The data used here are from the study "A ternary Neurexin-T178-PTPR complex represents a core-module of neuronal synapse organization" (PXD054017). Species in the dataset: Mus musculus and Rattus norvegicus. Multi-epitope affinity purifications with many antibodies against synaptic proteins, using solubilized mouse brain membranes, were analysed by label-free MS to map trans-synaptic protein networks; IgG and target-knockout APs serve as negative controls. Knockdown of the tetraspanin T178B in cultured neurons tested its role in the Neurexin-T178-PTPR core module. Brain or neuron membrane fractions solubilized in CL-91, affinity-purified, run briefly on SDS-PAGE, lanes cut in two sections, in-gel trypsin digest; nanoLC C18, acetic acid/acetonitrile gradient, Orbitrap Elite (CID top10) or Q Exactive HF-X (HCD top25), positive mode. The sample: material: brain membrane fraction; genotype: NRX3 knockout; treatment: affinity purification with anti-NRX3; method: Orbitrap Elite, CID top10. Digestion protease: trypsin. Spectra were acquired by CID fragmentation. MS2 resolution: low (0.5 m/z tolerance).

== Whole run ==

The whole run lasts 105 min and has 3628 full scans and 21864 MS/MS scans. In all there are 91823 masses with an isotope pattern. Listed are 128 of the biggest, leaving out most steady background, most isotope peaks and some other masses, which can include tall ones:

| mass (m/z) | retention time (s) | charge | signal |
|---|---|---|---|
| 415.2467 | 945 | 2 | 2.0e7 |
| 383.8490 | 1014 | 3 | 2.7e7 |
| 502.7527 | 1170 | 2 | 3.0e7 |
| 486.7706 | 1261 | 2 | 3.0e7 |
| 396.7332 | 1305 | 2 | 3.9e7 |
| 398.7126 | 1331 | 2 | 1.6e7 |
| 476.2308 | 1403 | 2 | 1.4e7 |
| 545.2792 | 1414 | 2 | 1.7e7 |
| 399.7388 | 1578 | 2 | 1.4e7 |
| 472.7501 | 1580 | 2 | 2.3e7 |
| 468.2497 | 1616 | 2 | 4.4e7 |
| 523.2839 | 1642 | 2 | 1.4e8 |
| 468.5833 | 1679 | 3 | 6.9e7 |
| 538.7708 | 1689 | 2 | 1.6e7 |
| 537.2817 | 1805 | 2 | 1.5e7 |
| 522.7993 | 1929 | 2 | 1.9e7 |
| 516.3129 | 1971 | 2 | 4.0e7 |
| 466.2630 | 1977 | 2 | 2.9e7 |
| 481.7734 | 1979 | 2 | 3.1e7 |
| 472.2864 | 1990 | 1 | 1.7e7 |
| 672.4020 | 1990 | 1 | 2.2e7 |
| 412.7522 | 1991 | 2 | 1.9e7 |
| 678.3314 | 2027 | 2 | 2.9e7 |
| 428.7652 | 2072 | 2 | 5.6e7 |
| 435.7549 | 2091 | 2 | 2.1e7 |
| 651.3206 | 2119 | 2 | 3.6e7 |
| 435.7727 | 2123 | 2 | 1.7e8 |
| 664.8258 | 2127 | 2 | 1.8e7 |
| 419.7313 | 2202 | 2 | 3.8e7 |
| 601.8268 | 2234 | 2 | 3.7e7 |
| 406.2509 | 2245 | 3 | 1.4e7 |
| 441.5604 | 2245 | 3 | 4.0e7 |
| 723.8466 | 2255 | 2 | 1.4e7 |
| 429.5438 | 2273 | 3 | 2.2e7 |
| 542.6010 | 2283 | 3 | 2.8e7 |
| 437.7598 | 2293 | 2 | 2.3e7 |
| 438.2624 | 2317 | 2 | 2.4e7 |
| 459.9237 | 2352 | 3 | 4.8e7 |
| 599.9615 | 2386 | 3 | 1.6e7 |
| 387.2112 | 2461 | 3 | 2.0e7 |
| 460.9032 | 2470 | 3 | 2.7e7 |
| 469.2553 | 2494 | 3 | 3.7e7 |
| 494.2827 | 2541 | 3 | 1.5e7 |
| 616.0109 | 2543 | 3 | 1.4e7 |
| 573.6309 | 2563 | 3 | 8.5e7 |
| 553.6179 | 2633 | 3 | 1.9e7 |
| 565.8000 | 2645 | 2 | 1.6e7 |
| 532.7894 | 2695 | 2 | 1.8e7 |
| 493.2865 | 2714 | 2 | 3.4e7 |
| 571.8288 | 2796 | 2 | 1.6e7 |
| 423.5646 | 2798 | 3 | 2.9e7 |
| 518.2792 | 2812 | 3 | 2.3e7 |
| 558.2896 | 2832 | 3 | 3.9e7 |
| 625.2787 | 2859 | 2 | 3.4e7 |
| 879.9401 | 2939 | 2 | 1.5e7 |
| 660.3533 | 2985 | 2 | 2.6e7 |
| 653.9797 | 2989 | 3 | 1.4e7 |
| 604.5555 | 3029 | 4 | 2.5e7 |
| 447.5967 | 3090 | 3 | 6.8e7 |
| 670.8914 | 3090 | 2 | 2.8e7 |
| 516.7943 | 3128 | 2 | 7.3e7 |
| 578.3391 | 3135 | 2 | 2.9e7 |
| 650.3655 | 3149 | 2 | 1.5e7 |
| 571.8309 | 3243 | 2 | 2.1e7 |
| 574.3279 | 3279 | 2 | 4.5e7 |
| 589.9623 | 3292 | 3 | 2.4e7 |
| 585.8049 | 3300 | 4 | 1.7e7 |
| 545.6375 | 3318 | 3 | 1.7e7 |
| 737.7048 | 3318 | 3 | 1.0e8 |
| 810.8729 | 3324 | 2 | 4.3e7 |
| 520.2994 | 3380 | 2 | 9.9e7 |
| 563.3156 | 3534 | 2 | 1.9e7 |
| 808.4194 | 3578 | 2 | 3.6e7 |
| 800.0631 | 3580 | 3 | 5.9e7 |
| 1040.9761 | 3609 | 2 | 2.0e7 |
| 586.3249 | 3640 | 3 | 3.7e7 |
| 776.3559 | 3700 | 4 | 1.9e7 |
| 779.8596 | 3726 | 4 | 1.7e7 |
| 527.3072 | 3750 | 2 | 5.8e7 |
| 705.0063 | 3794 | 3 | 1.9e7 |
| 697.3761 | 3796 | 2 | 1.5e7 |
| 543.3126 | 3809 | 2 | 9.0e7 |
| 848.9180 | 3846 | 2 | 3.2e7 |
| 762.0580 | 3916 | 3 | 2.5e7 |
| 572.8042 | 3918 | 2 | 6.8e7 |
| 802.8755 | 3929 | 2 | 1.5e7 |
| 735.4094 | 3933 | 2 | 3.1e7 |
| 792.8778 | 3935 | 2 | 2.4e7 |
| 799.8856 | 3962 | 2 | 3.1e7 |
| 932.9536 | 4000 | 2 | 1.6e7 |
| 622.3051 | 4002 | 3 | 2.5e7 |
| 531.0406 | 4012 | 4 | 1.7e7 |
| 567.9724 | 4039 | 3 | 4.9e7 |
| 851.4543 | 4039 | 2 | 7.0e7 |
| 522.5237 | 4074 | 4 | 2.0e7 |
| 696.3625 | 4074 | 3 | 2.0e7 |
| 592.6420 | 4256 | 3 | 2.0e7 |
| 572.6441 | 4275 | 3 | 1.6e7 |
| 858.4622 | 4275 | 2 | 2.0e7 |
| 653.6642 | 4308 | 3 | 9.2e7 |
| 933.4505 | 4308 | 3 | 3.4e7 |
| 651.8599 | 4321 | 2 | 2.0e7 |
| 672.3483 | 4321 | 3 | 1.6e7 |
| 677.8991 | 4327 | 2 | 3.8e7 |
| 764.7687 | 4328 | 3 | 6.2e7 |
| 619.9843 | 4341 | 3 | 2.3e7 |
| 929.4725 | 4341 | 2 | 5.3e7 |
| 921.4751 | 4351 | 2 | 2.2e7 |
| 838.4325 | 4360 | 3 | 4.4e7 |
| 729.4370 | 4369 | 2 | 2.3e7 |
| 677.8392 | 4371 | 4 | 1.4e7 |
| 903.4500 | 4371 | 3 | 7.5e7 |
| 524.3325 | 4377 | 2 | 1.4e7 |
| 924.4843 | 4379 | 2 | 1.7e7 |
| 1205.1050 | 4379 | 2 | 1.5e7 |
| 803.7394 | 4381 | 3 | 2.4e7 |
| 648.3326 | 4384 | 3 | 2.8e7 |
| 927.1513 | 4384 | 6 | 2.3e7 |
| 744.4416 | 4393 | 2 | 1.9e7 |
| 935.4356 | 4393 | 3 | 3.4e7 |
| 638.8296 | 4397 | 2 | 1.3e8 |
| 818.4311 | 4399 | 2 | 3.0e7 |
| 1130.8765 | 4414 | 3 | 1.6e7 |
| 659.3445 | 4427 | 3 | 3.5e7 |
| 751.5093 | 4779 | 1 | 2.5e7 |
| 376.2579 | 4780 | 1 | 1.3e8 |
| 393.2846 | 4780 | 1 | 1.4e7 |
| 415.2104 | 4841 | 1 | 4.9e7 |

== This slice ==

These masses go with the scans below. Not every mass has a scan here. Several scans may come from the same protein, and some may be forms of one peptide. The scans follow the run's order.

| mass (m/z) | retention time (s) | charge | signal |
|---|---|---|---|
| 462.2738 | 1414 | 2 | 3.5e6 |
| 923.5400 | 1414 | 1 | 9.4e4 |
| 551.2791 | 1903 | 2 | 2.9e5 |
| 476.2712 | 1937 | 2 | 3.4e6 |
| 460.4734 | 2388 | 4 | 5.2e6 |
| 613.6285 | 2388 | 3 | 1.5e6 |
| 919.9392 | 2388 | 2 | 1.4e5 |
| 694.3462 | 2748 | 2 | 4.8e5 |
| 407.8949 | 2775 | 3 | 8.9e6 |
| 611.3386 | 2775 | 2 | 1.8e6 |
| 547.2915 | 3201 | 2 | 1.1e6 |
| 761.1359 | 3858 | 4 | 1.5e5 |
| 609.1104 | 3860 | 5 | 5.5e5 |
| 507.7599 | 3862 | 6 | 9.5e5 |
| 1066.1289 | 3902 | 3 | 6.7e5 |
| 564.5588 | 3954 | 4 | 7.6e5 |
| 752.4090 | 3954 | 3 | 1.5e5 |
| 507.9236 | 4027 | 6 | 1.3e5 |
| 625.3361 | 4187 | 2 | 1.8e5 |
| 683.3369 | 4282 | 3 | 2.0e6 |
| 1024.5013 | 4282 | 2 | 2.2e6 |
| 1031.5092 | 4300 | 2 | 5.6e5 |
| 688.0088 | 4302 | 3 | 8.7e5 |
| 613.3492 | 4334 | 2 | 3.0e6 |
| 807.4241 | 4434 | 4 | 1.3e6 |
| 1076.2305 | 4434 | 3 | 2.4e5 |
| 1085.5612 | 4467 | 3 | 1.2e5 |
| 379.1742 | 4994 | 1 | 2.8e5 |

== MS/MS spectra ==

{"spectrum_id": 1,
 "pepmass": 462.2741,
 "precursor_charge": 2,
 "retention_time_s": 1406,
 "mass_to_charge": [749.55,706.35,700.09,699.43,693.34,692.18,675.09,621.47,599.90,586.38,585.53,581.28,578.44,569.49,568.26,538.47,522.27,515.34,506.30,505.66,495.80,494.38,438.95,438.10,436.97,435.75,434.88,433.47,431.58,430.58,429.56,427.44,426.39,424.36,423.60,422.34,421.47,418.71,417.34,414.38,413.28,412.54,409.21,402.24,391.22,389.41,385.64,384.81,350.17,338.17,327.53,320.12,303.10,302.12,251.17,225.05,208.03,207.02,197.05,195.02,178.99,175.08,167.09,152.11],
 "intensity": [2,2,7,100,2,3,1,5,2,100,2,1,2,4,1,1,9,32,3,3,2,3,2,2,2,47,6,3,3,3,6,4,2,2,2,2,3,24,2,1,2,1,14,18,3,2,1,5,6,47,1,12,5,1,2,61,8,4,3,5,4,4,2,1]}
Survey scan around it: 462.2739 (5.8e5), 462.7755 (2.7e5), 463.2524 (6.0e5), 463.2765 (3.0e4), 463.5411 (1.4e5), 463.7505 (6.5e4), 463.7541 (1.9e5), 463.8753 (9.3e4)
Interpreted peaks: 175.08 = y1 +R, 303.10 = y2 +Q, 402.24 = y3 +V, 515.34 = y4 +I, 586.38 = y5 +A, 699.43 = y6 +L, 350.17 = y6(2+), 418.71 = y7(2+) +H, 225.05 = b2 +SH, 338.17 = b3 +L, 409.21 = b4 +A, 522.27 = b5 +I, 621.47 = b6 +V, 749.55 = b7 +Q, 207.02 = b2-H2O, 208.03 = b2-NH3, 320.12 = b3-H2O, 391.22 = b4-H2O, 197.05 = a2
Putative peptide: SHLAIVQR
Confidence: confident, 99%
From: Metal transporter CNNM1 (Cnnm1, Q0GA42, Mus musculus) (or a close relative)

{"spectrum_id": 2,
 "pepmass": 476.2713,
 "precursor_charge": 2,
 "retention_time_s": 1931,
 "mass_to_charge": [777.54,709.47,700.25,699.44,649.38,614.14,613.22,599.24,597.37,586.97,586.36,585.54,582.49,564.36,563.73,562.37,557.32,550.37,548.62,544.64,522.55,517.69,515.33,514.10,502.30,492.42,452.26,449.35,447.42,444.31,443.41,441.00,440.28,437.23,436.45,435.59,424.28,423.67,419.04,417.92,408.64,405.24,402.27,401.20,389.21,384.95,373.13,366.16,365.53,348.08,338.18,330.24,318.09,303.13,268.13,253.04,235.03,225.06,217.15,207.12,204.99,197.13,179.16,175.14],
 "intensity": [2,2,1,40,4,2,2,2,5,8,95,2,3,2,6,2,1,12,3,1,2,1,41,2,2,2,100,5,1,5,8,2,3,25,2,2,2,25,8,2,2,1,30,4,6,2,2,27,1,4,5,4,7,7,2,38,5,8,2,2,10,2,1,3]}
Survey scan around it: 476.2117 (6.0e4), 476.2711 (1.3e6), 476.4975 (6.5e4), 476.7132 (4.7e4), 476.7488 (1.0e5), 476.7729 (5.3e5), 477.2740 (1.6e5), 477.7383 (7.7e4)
Against scan 1, this peptide measures about 27.99 Da heavier. Recurring here: that scan's y1, y2, y3, y4, y5 and y6. Shifted by that mass: that scan's b2 to 253.04, b3 to 366.16, b4 to 437.23, b5 to 550.37, b6 to 649.38.
Interpreted peaks: 175.14 = y1 +R, 303.13 = y2 +Q, 402.27 = y3 +V, 515.33 = y4 +I, 586.36 = y5 +A, 699.44 = y6 +L, 253.04 = b2 +(fo)-SH, 366.16 = b3 +L, 437.23 = b4 +A, 550.37 = b5 +I, 649.38 = b6 +V, 235.03 = b2-H2O, 348.08 = b3-H2O, 225.06 = a2, 338.18 = a3, 700.25 = y6 M+1
Putative peptide: (fo)-SHLAIVQR
Confidence: tentative, 60%
Runners-up: S(fo)HLAIVQR, doubtful, 30%
Too few site-determining ions to place the modification firmly.
From: Metal transporter CNNM1 (Cnnm1, Q0GA42, Mus musculus) (or a close relative)

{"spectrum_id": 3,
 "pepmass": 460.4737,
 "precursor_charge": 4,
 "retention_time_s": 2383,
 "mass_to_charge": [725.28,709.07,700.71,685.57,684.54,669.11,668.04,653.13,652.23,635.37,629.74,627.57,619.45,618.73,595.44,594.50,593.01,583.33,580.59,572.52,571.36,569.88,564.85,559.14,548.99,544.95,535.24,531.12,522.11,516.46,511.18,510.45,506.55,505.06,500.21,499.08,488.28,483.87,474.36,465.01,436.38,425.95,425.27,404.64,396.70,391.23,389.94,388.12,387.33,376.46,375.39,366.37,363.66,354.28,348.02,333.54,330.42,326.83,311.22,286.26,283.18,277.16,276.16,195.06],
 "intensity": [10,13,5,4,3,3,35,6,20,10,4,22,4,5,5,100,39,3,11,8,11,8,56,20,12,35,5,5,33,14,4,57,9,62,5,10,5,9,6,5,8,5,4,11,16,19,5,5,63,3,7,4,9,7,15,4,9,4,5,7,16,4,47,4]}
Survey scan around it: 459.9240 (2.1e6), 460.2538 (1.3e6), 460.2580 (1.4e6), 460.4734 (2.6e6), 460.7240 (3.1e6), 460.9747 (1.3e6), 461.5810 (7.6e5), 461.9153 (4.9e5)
Interpreted peaks: 276.16 = y2 +TR, 391.23 = y3 +D, 505.06 = y4 +N, 652.23 = y5 +F, 629.74 = y10(2+), 510.45 = y12(3+) +NR, 564.85 = y13(3+) +Y, 311.22 = b2 +FY, 425.27 = b3 +N, 544.95 = b8(2+), 363.66 = b8(3+), 594.50 = b9(2+) +V, 668.04 = b10(2+) +F, 725.28 = b11(2+) +N, 483.87 = b11(3+), 522.11 = b12(3+) +D, 283.18 = a2, 396.70 = b9(3+) or b6(2+), 653.13 = y5 M+1
Putative peptide: FYNRPLHC(cam)VFNDTR
Confidence: confident, 99%
From: Metal transporter CNNM1 (Cnnm1, Q0GA42, Mus musculus)

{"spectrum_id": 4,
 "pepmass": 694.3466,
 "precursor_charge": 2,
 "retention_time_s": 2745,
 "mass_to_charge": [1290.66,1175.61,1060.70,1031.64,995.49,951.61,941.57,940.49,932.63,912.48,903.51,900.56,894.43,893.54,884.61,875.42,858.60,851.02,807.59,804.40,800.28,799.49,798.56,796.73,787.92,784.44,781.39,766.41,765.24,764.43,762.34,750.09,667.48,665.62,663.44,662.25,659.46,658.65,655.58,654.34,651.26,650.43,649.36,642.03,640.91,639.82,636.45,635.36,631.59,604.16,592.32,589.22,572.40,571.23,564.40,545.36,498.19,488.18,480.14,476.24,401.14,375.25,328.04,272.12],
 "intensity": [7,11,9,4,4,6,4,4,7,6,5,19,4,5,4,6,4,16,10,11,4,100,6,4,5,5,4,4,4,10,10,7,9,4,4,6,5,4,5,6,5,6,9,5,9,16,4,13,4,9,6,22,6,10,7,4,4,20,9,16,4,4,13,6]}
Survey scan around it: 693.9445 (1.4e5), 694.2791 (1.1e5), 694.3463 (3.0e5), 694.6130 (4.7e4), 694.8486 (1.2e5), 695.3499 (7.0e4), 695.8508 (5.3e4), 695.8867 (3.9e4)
Interpreted peaks: 375.25 = y3 +VTR, 476.24 = y4 +T, 799.49 = y7 +PLL, 900.56 = y8 +T, 1060.70 = y9 +C(cam), 1175.61 = y10 +D, 1290.66 = y11 +D, 328.04 = b3 +PDD, 488.18 = b4 +C(cam), 589.22 = b5 +T, 912.48 = b8 +PLL, 571.23 = b5-H2O, 995.49 = b9-H2O
Putative peptide: PDDC(cam)TPLLTVTR
Confidence: confident, 99%
From: Metal transporter CNNM1 (Cnnm1, Q0GA42, Mus musculus)

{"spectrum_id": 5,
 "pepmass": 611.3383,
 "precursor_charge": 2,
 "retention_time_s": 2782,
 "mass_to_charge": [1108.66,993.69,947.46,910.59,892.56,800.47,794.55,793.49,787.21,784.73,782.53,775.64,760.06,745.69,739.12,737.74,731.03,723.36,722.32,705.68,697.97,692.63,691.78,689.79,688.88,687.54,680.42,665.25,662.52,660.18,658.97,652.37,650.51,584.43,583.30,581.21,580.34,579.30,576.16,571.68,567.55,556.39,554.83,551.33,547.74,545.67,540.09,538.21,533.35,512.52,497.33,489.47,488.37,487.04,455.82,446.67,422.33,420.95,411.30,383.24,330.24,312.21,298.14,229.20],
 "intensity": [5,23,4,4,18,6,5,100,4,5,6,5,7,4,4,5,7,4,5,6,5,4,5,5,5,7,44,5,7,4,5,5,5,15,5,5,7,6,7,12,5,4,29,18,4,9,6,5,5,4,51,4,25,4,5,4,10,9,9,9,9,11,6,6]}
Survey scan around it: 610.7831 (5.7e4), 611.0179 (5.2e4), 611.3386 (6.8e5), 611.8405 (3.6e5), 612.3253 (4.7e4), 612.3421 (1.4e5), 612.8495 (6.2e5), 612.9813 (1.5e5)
Interpreted peaks: 422.33 = y3 +FKK, 551.33 = y4 +E, 680.42 = y5 +E, 793.49 = y6 +L, 892.56 = y7 +V, 993.69 = y8 +T, 497.33 = y8(2+), 1108.66 = y9 +D, 554.83 = y9(2+), 229.20 = b2 +LD, 330.24 = b3 +T, 800.47 = b7, 947.46 = b8 +F, 533.35 = y4-H2O, 488.37 = y8-H2O(2+), 312.21 = b3-H2O, 411.30 = b4-H2O, 782.53 = b7-H2O, 794.55 = y6 M+1
Putative peptide: LDTVLEEFKK
Confidence: confident, 99%
From: Metal transporter CNNM1 (Cnnm1, Q0GA42, Mus musculus)

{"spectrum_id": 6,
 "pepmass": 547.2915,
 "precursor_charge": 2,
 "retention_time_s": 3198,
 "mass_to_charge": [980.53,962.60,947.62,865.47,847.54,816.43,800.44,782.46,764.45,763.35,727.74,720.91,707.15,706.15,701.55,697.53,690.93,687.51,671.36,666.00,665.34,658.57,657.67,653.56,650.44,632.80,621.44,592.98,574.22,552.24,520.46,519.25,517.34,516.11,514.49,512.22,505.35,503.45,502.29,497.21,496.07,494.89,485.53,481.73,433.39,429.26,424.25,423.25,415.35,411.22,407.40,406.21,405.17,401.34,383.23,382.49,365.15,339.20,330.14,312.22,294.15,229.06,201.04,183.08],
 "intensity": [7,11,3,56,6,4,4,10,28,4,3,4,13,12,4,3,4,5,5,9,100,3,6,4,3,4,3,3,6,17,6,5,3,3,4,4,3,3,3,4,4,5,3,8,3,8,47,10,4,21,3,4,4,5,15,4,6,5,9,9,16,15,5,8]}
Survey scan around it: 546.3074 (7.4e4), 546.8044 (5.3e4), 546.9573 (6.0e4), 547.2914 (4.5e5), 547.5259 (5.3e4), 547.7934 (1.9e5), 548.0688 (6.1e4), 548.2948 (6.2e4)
Compared with scan 5, this peptide measures about 128.09 Da lighter. The peaks in common include scan 5's b2, b3 and b7. Shifted by that mass: scan 5's y3 to 294.15 (y2 here), y4 to 423.25 (y3 here), y5 to 552.24 (y4 here), y6 to 665.34 (y5 here), y7 to 764.45 (y6 here).
Interpreted peaks: 294.15 = y2 +FK, 423.25 = y3 +E, 552.24 = y4 +E, 665.34 = y5 +L, 764.45 = y6 +V, 865.47 = y7 +T, 980.53 = y8 +D, 229.06 = b2 +LD, 330.14 = b3 +T, 429.26 = b4 +V, 671.36 = b6 +LE, 800.44 = b7 +E, 405.17 = y3-H2O, 847.54 = y7-H2O, 424.25 = y7-H2O(2+), 481.73 = y8-H2O(2+), 312.22 = b3-H2O, 411.22 = b4-H2O, 782.46 = b7-H2O, 201.04 = a2
Putative peptide: LDTVLEEFK
Confidence: confident, 99%
From: Metal transporter CNNM1 (Cnnm1, Q0GA42, Mus musculus)

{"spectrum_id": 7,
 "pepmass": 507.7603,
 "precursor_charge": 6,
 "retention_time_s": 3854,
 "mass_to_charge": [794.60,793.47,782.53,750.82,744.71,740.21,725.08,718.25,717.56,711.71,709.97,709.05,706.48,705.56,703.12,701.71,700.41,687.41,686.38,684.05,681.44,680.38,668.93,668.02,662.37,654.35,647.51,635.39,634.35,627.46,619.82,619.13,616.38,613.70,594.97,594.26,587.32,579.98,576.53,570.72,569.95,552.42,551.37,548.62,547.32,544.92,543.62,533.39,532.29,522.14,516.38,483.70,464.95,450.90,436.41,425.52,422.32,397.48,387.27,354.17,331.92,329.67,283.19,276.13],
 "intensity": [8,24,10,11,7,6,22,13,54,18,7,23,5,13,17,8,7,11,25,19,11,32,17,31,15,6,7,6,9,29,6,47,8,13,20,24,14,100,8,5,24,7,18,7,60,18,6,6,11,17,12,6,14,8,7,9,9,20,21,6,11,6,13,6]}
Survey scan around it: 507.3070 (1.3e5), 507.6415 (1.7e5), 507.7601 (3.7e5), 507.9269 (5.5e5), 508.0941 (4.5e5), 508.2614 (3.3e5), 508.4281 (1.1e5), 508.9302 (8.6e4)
Relative to scan 3, the neutral mass is about 1202.65 Da heavier. The peaks in common include that scan's b8(2+), b10(2+) and b11(2+).
Interpreted peaks: 422.32 = y3 +FKK, 551.37 = y4 +E, 680.38 = y5 +E, 793.47 = y6 +L, 740.21 = y12(2+), 619.13 = y15(3+) +FND, 464.95 = b7(2+), 544.92 = b8(2+) +C(cam), 668.02 = b10(2+) +VF, 725.08 = b11(2+) +N, 782.53 = b12(2+) +D, 717.56 = b17(3+), 662.37 = y5-H2O, 283.19 = a2, 552.42 = y4 M+1, 681.44 = y5 M+1, 794.60 = y6 M+1
Putative peptide: FYNRPLHC(cam)VFNDTRLDTVLEEFKK
Confidence: confident, 99%
From: Metal transporter CNNM1 (Cnnm1, Q0GA42, Mus musculus)

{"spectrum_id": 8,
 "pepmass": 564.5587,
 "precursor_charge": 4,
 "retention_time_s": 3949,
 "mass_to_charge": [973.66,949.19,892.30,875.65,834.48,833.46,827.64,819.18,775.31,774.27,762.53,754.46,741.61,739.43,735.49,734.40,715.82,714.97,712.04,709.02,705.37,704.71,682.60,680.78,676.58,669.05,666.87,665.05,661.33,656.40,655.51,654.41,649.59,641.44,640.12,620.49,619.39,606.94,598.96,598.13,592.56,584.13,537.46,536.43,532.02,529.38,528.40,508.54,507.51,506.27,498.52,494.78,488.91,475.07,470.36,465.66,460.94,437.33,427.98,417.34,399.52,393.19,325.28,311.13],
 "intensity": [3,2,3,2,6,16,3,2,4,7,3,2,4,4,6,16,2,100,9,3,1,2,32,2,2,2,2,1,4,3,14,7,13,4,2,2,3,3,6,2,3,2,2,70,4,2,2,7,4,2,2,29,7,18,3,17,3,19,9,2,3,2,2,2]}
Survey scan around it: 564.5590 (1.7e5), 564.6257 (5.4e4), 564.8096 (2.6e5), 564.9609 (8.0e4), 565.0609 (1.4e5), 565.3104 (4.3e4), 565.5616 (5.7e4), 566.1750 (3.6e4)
Interpreted peaks: 506.27 = y4, 619.39 = y5 +I, 734.40 = y6 +D, 833.46 = y7 +V, 741.61 = y12(2+), 494.78 = y12(3+), 827.64 = y14(2+) +GD, 973.66 = y16(2+) +YE, 649.59 = y16(3+), 682.60 = y17(3+) +V, 714.97 = y18(3+) +P, 774.27 = b7, 655.51 = b11(2+), 437.33 = b11(3+), 712.04 = b12(2+) +I, 475.07 = b12(3+), 875.65 = b15(2+) +VDI, 735.49 = y6 M+1, 775.31 = b7 M+1, 834.48 = y7 M+1
Putative peptide: IPVYEGDQRHNIVDILFVK
Confidence: confident, 99%
From: Metal transporter CNNM1 (Cnnm1, Q0GA42, Mus musculus)

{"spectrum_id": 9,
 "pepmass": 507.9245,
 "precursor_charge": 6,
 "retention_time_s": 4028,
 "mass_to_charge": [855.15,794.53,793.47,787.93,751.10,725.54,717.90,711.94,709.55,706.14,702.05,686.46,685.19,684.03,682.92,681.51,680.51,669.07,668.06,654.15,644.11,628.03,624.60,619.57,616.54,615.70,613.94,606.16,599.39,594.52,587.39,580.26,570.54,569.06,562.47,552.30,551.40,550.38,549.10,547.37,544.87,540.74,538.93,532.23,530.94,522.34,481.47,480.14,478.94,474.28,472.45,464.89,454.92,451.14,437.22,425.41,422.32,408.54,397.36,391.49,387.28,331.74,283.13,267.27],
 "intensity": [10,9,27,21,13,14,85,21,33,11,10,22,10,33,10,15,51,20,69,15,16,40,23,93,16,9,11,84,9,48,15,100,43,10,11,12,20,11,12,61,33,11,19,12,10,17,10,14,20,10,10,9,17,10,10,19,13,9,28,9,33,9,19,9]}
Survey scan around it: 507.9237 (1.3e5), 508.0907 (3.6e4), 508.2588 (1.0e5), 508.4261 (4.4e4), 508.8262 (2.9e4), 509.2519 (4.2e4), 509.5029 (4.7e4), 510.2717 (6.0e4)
Against scan 7, this peptide measures about 0.99 Da heavier. The peaks in common include that scan's b10(2+), b11(2+), b17(3+), y3, y4, y5, y6 and y15(3+).
Interpreted peaks: 422.32 = y3 +FKK, 551.40 = y4 +E, 680.51 = y5 +E, 793.47 = y6 +L, 855.15 = y14(2+), 570.54 = y14(3+), 619.57 = y15(3+) +F, 464.89 = b7(2+), 544.87 = b8(2+) +C(cam), 594.52 = b9(2+) +V, 668.06 = b10(2+) +F, 725.54 = b11(2+) +N(deam), 717.90 = b17(3+), 283.13 = a2, 681.51 = y5 M+1, 794.53 = y6 M+1
Putative peptide: FYNRPLHC(cam)VFN(deam)DTRLDTVLEEFKK
Confidence: leaning, 80%
Runners-up: FYN(deam)RPLHC(cam)VFNDTRLDTVLEEFKK, doubtful, 10%
Too few site-determining ions to place the modification firmly.
From: Metal transporter CNNM1 (Cnnm1, Q0GA42, Mus musculus)

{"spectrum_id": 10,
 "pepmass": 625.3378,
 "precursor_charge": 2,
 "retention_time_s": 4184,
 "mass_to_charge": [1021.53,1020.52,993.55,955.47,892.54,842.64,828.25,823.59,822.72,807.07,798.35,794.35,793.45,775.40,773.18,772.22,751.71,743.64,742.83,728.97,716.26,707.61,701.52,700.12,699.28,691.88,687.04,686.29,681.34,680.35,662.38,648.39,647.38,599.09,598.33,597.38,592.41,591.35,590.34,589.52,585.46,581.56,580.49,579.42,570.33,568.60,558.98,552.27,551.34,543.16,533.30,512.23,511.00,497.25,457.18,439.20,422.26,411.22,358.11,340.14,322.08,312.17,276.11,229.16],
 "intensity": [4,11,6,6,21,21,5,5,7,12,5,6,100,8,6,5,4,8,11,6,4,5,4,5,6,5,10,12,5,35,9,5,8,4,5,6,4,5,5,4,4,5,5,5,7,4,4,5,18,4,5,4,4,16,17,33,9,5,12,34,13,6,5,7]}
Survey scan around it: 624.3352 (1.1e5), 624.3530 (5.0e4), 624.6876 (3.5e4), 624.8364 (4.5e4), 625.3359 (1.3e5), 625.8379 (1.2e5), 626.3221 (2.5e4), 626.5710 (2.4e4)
Relative to scan 5, this peptide measures about 28.00 Da heavier. The peaks in common include that scan's y3, y4, y5, y6, y7, y8 and y8(2+). Shifted by that mass: scan 5's b3 to 358.11.
Interpreted peaks: 422.26 = y3 +FKK, 551.34 = y4 +E, 680.35 = y5 +E, 793.45 = y6 +L, 892.54 = y7 +V, 993.55 = y8 +T, 497.25 = y8(2+), 358.11 = b3 +(fo)-LDT, 457.18 = b4 +V, 570.33 = b5 +L, 699.28 = b6 +E, 533.30 = y4-H2O, 662.38 = y5-H2O, 775.40 = y6-H2O, 340.14 = b3-H2O, 439.20 = b4-H2O, 229.16 = a2, 794.35 = y6 M+1
Putative peptide: (fo)-LDTVLEEFKK
Confidence: leaning, 75%
Runners-up: LDT(fo)VLEEFKK, doubtful, 10%
Too few site-determining ions to place the modification firmly.
From: Metal transporter CNNM1 (Cnnm1, Q0GA42, Mus musculus)

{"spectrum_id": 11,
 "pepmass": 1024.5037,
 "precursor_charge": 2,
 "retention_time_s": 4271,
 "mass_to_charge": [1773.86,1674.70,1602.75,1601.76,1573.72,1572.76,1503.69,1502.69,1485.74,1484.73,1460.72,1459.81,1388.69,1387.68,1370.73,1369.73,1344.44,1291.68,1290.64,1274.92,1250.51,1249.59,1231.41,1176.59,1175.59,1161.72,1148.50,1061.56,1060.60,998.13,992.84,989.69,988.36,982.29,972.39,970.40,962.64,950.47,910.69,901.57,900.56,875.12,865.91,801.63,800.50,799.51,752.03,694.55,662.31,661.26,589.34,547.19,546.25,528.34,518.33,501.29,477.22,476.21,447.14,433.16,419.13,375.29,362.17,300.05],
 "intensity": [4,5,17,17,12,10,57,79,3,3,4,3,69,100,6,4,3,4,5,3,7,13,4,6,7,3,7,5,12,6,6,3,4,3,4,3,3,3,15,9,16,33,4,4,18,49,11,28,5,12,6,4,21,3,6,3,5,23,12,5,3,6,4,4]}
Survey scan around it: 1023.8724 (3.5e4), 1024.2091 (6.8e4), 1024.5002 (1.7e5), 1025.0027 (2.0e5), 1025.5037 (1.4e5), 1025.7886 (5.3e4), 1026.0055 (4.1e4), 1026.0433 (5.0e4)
Against scan 4, this peptide measures about 660.31 Da heavier. Shared peaks include that scan's y3, y4, y7, y8, y9, y10 and y11. Moved by the same mass: that scan's b3 to 988.36 (b9 here), b4 to 1148.50 (b10 here), b5 to 1249.59 (b11 here), b8 to 1572.76 (b14 here).
Interpreted peaks: 375.29 = y3 +VTR, 476.21 = y4 +T, 589.34 = y5 +L, 799.51 = y7 +PL, 900.56 = y8 +T, 1060.60 = y9 +C(cam), 1175.59 = y10 +D, 1290.64 = y11 +D, 1387.68 = y12 +P, 694.55 = y12(2+), 1502.69 = y13 +D, 752.03 = y13(2+), 1601.76 = y14 +V, 875.12 = y15(2+) +F, 910.69 = y16(2+) +A, 300.05 = b3 +DLA, 447.14 = b4 +F, 546.25 = b5 +V, 661.26 = b6 +D, 988.36 = b9 +PDD, 1148.50 = b10 +C(cam), 1249.59 = b11 +T, 1572.76 = b14 +PLL, 1369.73 = y12-H2O, 1370.73 = y12-NH3, 1484.73 = y13-H2O, 1485.74 = y13-NH3, 865.91 = y15-H2O(2+), 528.34 = b5-H2O, 970.40 = b9-H2O, 1231.41 = b11-H2O, 419.13 = a4, 518.33 = a5, 477.22 = y4 M+1, 547.19 = b5 M+1, 662.31 = b6 M+1, 800.50 = y7 M+1, 901.57 = y8 M+1, 1061.56 = y9 M+1, 1176.59 = y10 M+1, 1250.51 = b11 M+1, 1291.68 = y11 M+1, 1388.69 = y12 M+1, 1503.69 = y13 M+1, 1573.72 = b14 M+1, 1602.75 = y14 M+1
Putative peptide: DLAFVDPDDC(cam)TPLLTVTR
Confidence: confident, 99%
From: Metal transporter CNNM1 (Cnnm1, Q0GA42, Mus musculus)

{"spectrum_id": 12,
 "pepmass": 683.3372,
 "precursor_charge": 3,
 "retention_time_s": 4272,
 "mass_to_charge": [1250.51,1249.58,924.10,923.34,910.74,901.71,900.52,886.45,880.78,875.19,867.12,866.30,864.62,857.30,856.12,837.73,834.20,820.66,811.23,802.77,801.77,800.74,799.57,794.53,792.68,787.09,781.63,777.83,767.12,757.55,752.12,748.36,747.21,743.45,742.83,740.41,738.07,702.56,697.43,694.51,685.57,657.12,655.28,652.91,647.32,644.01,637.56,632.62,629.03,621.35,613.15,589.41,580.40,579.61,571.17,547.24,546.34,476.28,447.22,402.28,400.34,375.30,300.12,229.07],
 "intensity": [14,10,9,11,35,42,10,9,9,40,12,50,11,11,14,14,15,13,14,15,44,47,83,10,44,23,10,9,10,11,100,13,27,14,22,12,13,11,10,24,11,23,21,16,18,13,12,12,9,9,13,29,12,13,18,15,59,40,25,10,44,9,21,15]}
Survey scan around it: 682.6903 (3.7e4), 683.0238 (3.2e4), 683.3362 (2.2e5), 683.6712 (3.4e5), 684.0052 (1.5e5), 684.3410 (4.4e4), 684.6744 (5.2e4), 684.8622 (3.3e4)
The same neutral mass as scan 11, at another charge and at about the same time. The peaks in common include that scan's y4, y5, y7, y8, y12(2+), y13(2+), y15(2+) and y16(2+).
Interpreted peaks: 375.30 = y3 +VTR, 476.28 = y4 +T, 589.41 = y5 +L, 702.56 = y6 +L, 799.57 = y7 +P, 400.34 = y7(2+), 900.52 = y8 +T, 694.51 = y12(2+), 752.12 = y13(2+) +D, 875.19 = y15(2+) +FV, 910.74 = y16(2+) +A, 229.07 = b2 +DL, 300.12 = b3 +A, 447.22 = b4 +F, 546.34 = b5 +V, 1249.58 = b11, 787.09 = b14(2+) +PLL, 837.73 = b15(2+) +T, 740.41 = b7-H2O, 777.83 = b14-H2O(2+), 547.24 = b5 M+1, 800.74 = y7 M+1
Putative peptide: DLAFVDPDDC(cam)TPLLTVTR
Confidence: confident, 99%
From: Metal transporter CNNM1 (Cnnm1, Q0GA42, Mus musculus)

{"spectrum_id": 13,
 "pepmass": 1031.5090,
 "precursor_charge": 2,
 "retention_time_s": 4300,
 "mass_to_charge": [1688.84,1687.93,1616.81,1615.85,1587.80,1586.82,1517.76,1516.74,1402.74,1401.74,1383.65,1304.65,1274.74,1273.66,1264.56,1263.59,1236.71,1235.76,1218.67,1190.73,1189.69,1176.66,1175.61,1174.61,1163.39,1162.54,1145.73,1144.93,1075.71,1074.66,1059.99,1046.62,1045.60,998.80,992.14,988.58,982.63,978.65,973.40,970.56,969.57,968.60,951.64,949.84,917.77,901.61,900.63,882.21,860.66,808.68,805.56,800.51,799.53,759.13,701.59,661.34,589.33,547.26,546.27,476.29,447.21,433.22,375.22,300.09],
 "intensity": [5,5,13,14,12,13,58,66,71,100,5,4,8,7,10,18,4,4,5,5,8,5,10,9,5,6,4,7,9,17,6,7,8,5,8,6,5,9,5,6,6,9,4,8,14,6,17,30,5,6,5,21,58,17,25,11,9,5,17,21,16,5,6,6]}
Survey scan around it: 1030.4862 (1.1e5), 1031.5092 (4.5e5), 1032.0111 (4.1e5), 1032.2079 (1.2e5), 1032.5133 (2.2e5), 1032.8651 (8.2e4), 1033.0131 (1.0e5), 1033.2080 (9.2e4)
Against scan 11, this peptide measures about 14.01 Da heavier. The peaks in common include that scan's b5, b6, b9, y3, y4, y5, y7 and y8. Shifted by that mass: that scan's b10 to 1162.54, b11 to 1263.59, b14 to 1586.82, y9 to 1074.66, y10 to 1189.69.
Interpreted peaks: 375.22 = y3 +VTR, 476.29 = y4 +T, 589.33 = y5 +L, 799.53 = y7 +PL, 900.63 = y8 +T, 1074.66 = y9 +C(pam), 1189.69 = y10 +D, 1304.65 = y11 +D, 1401.74 = y12 +P, 701.59 = y12(2+), 1516.74 = y13 +D, 759.13 = y13(2+), 1615.85 = y14 +V, 808.68 = y14(2+), 882.21 = y15(2+) +F, 917.77 = y16(2+) +A, 300.09 = b3 +DLA, 447.21 = b4 +F, 546.27 = b5 +V, 661.34 = b6 +D, 988.58 = b9 +PDD, 1162.54 = b10 +C(pam), 1263.59 = b11 +T, 1586.82 = b14 +PLL, 1687.93 = b15 +T, 1383.65 = y12-H2O, 547.26 = b5 M+1, 800.51 = y7 M+1, 901.61 = y8 M+1, 1075.71 = y9 M+1, 1163.39 = b10 M+1, 1190.73 = y10 M+1, 1264.56 = b11 M+1, 1402.74 = y12 M+1, 1517.76 = y13 M+1, 1587.80 = b14 M+1, 1616.81 = y14 M+1, 1688.84 = b15 M+1
Putative peptide: DLAFVDPDDC(pam)TPLLTVTR
Confidence: fairly confident, 90%
From: Metal transporter CNNM1 (Cnnm1, Q0GA42, Mus musculus)

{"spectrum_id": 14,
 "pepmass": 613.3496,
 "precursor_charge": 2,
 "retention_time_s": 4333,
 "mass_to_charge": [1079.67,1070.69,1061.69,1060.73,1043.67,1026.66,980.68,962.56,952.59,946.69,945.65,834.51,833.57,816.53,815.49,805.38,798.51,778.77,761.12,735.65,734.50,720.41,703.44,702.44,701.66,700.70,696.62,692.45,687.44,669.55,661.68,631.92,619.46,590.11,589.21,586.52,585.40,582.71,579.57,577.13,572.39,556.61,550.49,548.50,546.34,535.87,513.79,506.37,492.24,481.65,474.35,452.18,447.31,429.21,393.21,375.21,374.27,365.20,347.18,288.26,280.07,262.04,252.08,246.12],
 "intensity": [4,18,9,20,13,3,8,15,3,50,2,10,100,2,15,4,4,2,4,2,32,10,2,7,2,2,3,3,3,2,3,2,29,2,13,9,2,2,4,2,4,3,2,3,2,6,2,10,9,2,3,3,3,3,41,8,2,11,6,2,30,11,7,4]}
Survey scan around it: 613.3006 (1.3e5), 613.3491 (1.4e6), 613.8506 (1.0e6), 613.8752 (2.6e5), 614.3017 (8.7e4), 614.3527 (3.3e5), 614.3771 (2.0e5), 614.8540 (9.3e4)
Against scan 8, this peptide measures about 1029.52 Da lighter. The peaks in common include scan 8's y4, y5, y6 and y7.
Interpreted peaks: 246.12 = y2 +VK, 506.37 = y4 +LF, 619.46 = y5 +I, 734.50 = y6 +D, 833.57 = y7 +V, 946.69 = y8 +I, 1060.73 = y9 +N, 280.07 = b2 +(fo)-HN, 492.24 = b4 +IV, 720.41 = b6 +DI, 980.68 = b8 +LF, 1079.67 = b9 +V, 1043.67 = y9-NH3, 262.04 = b2-H2O, 375.21 = b3-H2O, 474.35 = b4-H2O, 702.44 = b6-H2O, 815.49 = b7-H2O, 962.56 = b8-H2O, 252.08 = a2, 365.20 = a3, 692.45 = a6, 952.59 = a8, 393.21 = b3 or y3, 735.65 = y6 M+1, 834.51 = y7 M+1, 1061.69 = y9 M+1
Putative peptide: (fo)-HNIVDILFVK
Confidence: fairly confident, 85%
From: Metal transporter CNNM1 (Cnnm1, Q0GA42, Mus musculus)

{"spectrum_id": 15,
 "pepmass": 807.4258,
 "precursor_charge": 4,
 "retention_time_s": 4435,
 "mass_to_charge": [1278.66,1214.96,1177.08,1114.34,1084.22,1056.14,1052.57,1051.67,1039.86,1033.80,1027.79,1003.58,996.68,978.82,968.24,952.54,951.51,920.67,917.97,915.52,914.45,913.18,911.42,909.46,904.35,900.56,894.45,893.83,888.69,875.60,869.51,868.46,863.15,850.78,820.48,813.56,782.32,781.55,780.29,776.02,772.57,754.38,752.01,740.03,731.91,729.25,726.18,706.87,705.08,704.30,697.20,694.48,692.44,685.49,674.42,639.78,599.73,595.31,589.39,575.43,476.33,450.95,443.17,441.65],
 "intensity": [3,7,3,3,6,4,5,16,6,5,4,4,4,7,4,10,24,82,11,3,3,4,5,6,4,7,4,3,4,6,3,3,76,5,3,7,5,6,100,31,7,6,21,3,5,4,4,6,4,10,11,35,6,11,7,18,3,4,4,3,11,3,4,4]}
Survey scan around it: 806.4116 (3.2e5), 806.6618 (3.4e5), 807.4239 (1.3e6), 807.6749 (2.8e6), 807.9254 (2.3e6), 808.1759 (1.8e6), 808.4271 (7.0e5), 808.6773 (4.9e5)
Relative to scan 11, the neutral mass is about 1178.68 Da heavier. The peaks in common include that scan's y4, y5, y8, y12(2+) and y13(2+).
Interpreted peaks: 476.33 = y4, 589.39 = y5 +L, 900.56 = y8 +TPL, 694.48 = y12(2+), 752.01 = y13(2+) +D, 692.44 = b6, 1051.67 = b9 +LFV, 704.30 = b12(2+) +KDL, 813.56 = b14(2+) +AF, 863.15 = b15(2+) +V, 920.67 = b16(2+) +D, 1084.22 = b19(2+) +PDD, 917.97 = b24(3+), 951.51 = b25(3+) +T, 685.49 = y6-NH3, 781.55 = y7-H2O, 674.42 = b6-H2O, 1052.57 = b9 M+1
Putative peptide: HNIVDILFVKDLAFVDPDDC(cam)TPLLTVTR
Confidence: confident, 99%
From: Metal transporter CNNM1 (Cnnm1, Q0GA42, Mus musculus)

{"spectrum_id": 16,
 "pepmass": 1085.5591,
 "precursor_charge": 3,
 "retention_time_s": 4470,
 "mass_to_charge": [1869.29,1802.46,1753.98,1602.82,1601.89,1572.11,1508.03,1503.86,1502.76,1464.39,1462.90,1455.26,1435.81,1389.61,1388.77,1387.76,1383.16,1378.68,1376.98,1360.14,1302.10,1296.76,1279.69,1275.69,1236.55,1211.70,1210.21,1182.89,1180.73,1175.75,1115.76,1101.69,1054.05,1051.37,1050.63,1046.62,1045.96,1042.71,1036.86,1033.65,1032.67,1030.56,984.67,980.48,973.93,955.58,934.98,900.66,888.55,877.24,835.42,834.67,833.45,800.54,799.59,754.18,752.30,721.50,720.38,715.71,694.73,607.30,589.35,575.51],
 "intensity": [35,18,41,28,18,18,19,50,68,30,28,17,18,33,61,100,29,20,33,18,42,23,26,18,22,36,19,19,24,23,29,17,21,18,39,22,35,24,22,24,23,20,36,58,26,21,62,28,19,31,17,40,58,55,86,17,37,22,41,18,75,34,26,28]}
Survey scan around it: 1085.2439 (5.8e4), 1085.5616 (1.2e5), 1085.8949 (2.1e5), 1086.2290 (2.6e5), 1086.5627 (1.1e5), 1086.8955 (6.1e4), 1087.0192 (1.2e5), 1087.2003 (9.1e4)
Interpreted peaks: 589.35 = y5, 799.59 = y7 +PL, 900.66 = y8 +T, 1175.75 = y10 +DC(cam), 1387.76 = y12 +PD, 1502.76 = y13 +D, 1601.89 = y14 +V, 1211.70 = y21(2+), 1030.56 = y27(3+), 607.30 = b5, 720.38 = b6 +I, 833.45 = b7 +L, 980.48 = b8 +F, 1435.81 = b12, 754.18 = b13(2+) +A, 877.24 = b15(2+) +FV, 934.98 = b16(2+) +D, 721.50 = b6 M+1, 800.54 = y7 M+1, 1388.77 = y12 M+1, 1503.86 = y13 M+1
Putative peptide: (fo)-HNIVDILFVKDLAFVDPDDC(cam)TPLLTVTR
Confidence: doubtful, 35%
From: Metal transporter CNNM1 (Cnnm1, Q0GA42, Mus musculus), if the peptide is right

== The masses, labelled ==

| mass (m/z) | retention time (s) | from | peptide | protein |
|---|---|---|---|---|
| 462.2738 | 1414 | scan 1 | SHLAIVQR | Cnnm1 (or a close relative) |
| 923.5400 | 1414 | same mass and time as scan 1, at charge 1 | SHLAIVQR | Cnnm1 (or a close relative) |
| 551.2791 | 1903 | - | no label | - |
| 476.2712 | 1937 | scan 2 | (fo)-SHLAIVQR (site uncertain) | Cnnm1 (or a close relative) |
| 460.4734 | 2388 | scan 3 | FYNRPLHC(cam)VFNDTR | Cnnm1 |
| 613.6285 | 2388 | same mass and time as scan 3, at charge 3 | FYNRPLHC(cam)VFNDTR | Cnnm1 |
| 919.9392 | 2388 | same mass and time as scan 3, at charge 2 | FYNRPLHC(cam)VFNDTR | Cnnm1 |
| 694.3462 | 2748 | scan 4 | PDDC(cam)TPLLTVTR | Cnnm1 |
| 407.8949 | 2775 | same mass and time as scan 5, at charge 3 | LDTVLEEFKK | Cnnm1 |
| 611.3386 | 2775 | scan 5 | LDTVLEEFKK | Cnnm1 |
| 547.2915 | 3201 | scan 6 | LDTVLEEFK | Cnnm1 |
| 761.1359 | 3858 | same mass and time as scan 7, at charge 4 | FYNRPLHC(cam)VFNDTRLDTVLEEFKK | Cnnm1 |
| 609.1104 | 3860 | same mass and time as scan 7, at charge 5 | FYNRPLHC(cam)VFNDTRLDTVLEEFKK | Cnnm1 |
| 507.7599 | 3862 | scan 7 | FYNRPLHC(cam)VFNDTRLDTVLEEFKK | Cnnm1 |
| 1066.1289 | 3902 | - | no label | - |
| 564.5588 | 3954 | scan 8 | IPVYEGDQRHNIVDILFVK | Cnnm1 |
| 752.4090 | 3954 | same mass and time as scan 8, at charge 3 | IPVYEGDQRHNIVDILFVK | Cnnm1 |
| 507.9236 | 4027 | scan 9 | FYNRPLHC(cam)VFN(deam)DTRLDTVLEEFKK (site uncertain) | Cnnm1 |
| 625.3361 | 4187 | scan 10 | (fo)-LDTVLEEFKK (site uncertain) | Cnnm1 |
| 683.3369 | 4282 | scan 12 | DLAFVDPDDC(cam)TPLLTVTR | Cnnm1 |
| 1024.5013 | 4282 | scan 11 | DLAFVDPDDC(cam)TPLLTVTR | Cnnm1 |
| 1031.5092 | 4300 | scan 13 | DLAFVDPDDC(pam)TPLLTVTR | Cnnm1 |
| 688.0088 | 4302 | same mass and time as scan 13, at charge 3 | DLAFVDPDDC(pam)TPLLTVTR | Cnnm1 |
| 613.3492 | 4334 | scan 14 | (fo)-HNIVDILFVK | Cnnm1 |
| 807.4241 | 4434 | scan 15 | HNIVDILFVKDLAFVDPDDC(cam)TPLLTVTR | Cnnm1 |
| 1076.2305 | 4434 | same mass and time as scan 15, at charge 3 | HNIVDILFVKDLAFVDPDDC(cam)TPLLTVTR | Cnnm1 |
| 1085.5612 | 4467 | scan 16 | (fo)-HNIVDILFVKDLAFVDPDDC(cam)TPLLTVTR (only a guess) | Cnnm1, if the peptide is right |
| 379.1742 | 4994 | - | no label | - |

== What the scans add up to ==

- Scans 1, 2, 3, 4, 5, 6, 7, 8, 9, 10, 11, 12, 13, 14 and 15: 10 peptides of Metal transporter CNNM1 (Cnnm1, Q0GA42, Mus musculus). These scans cover residues 464-524 and 527-534 of its 951 residues. 1 of the peptides could also come from a close relative. Scan 16 may belong here too.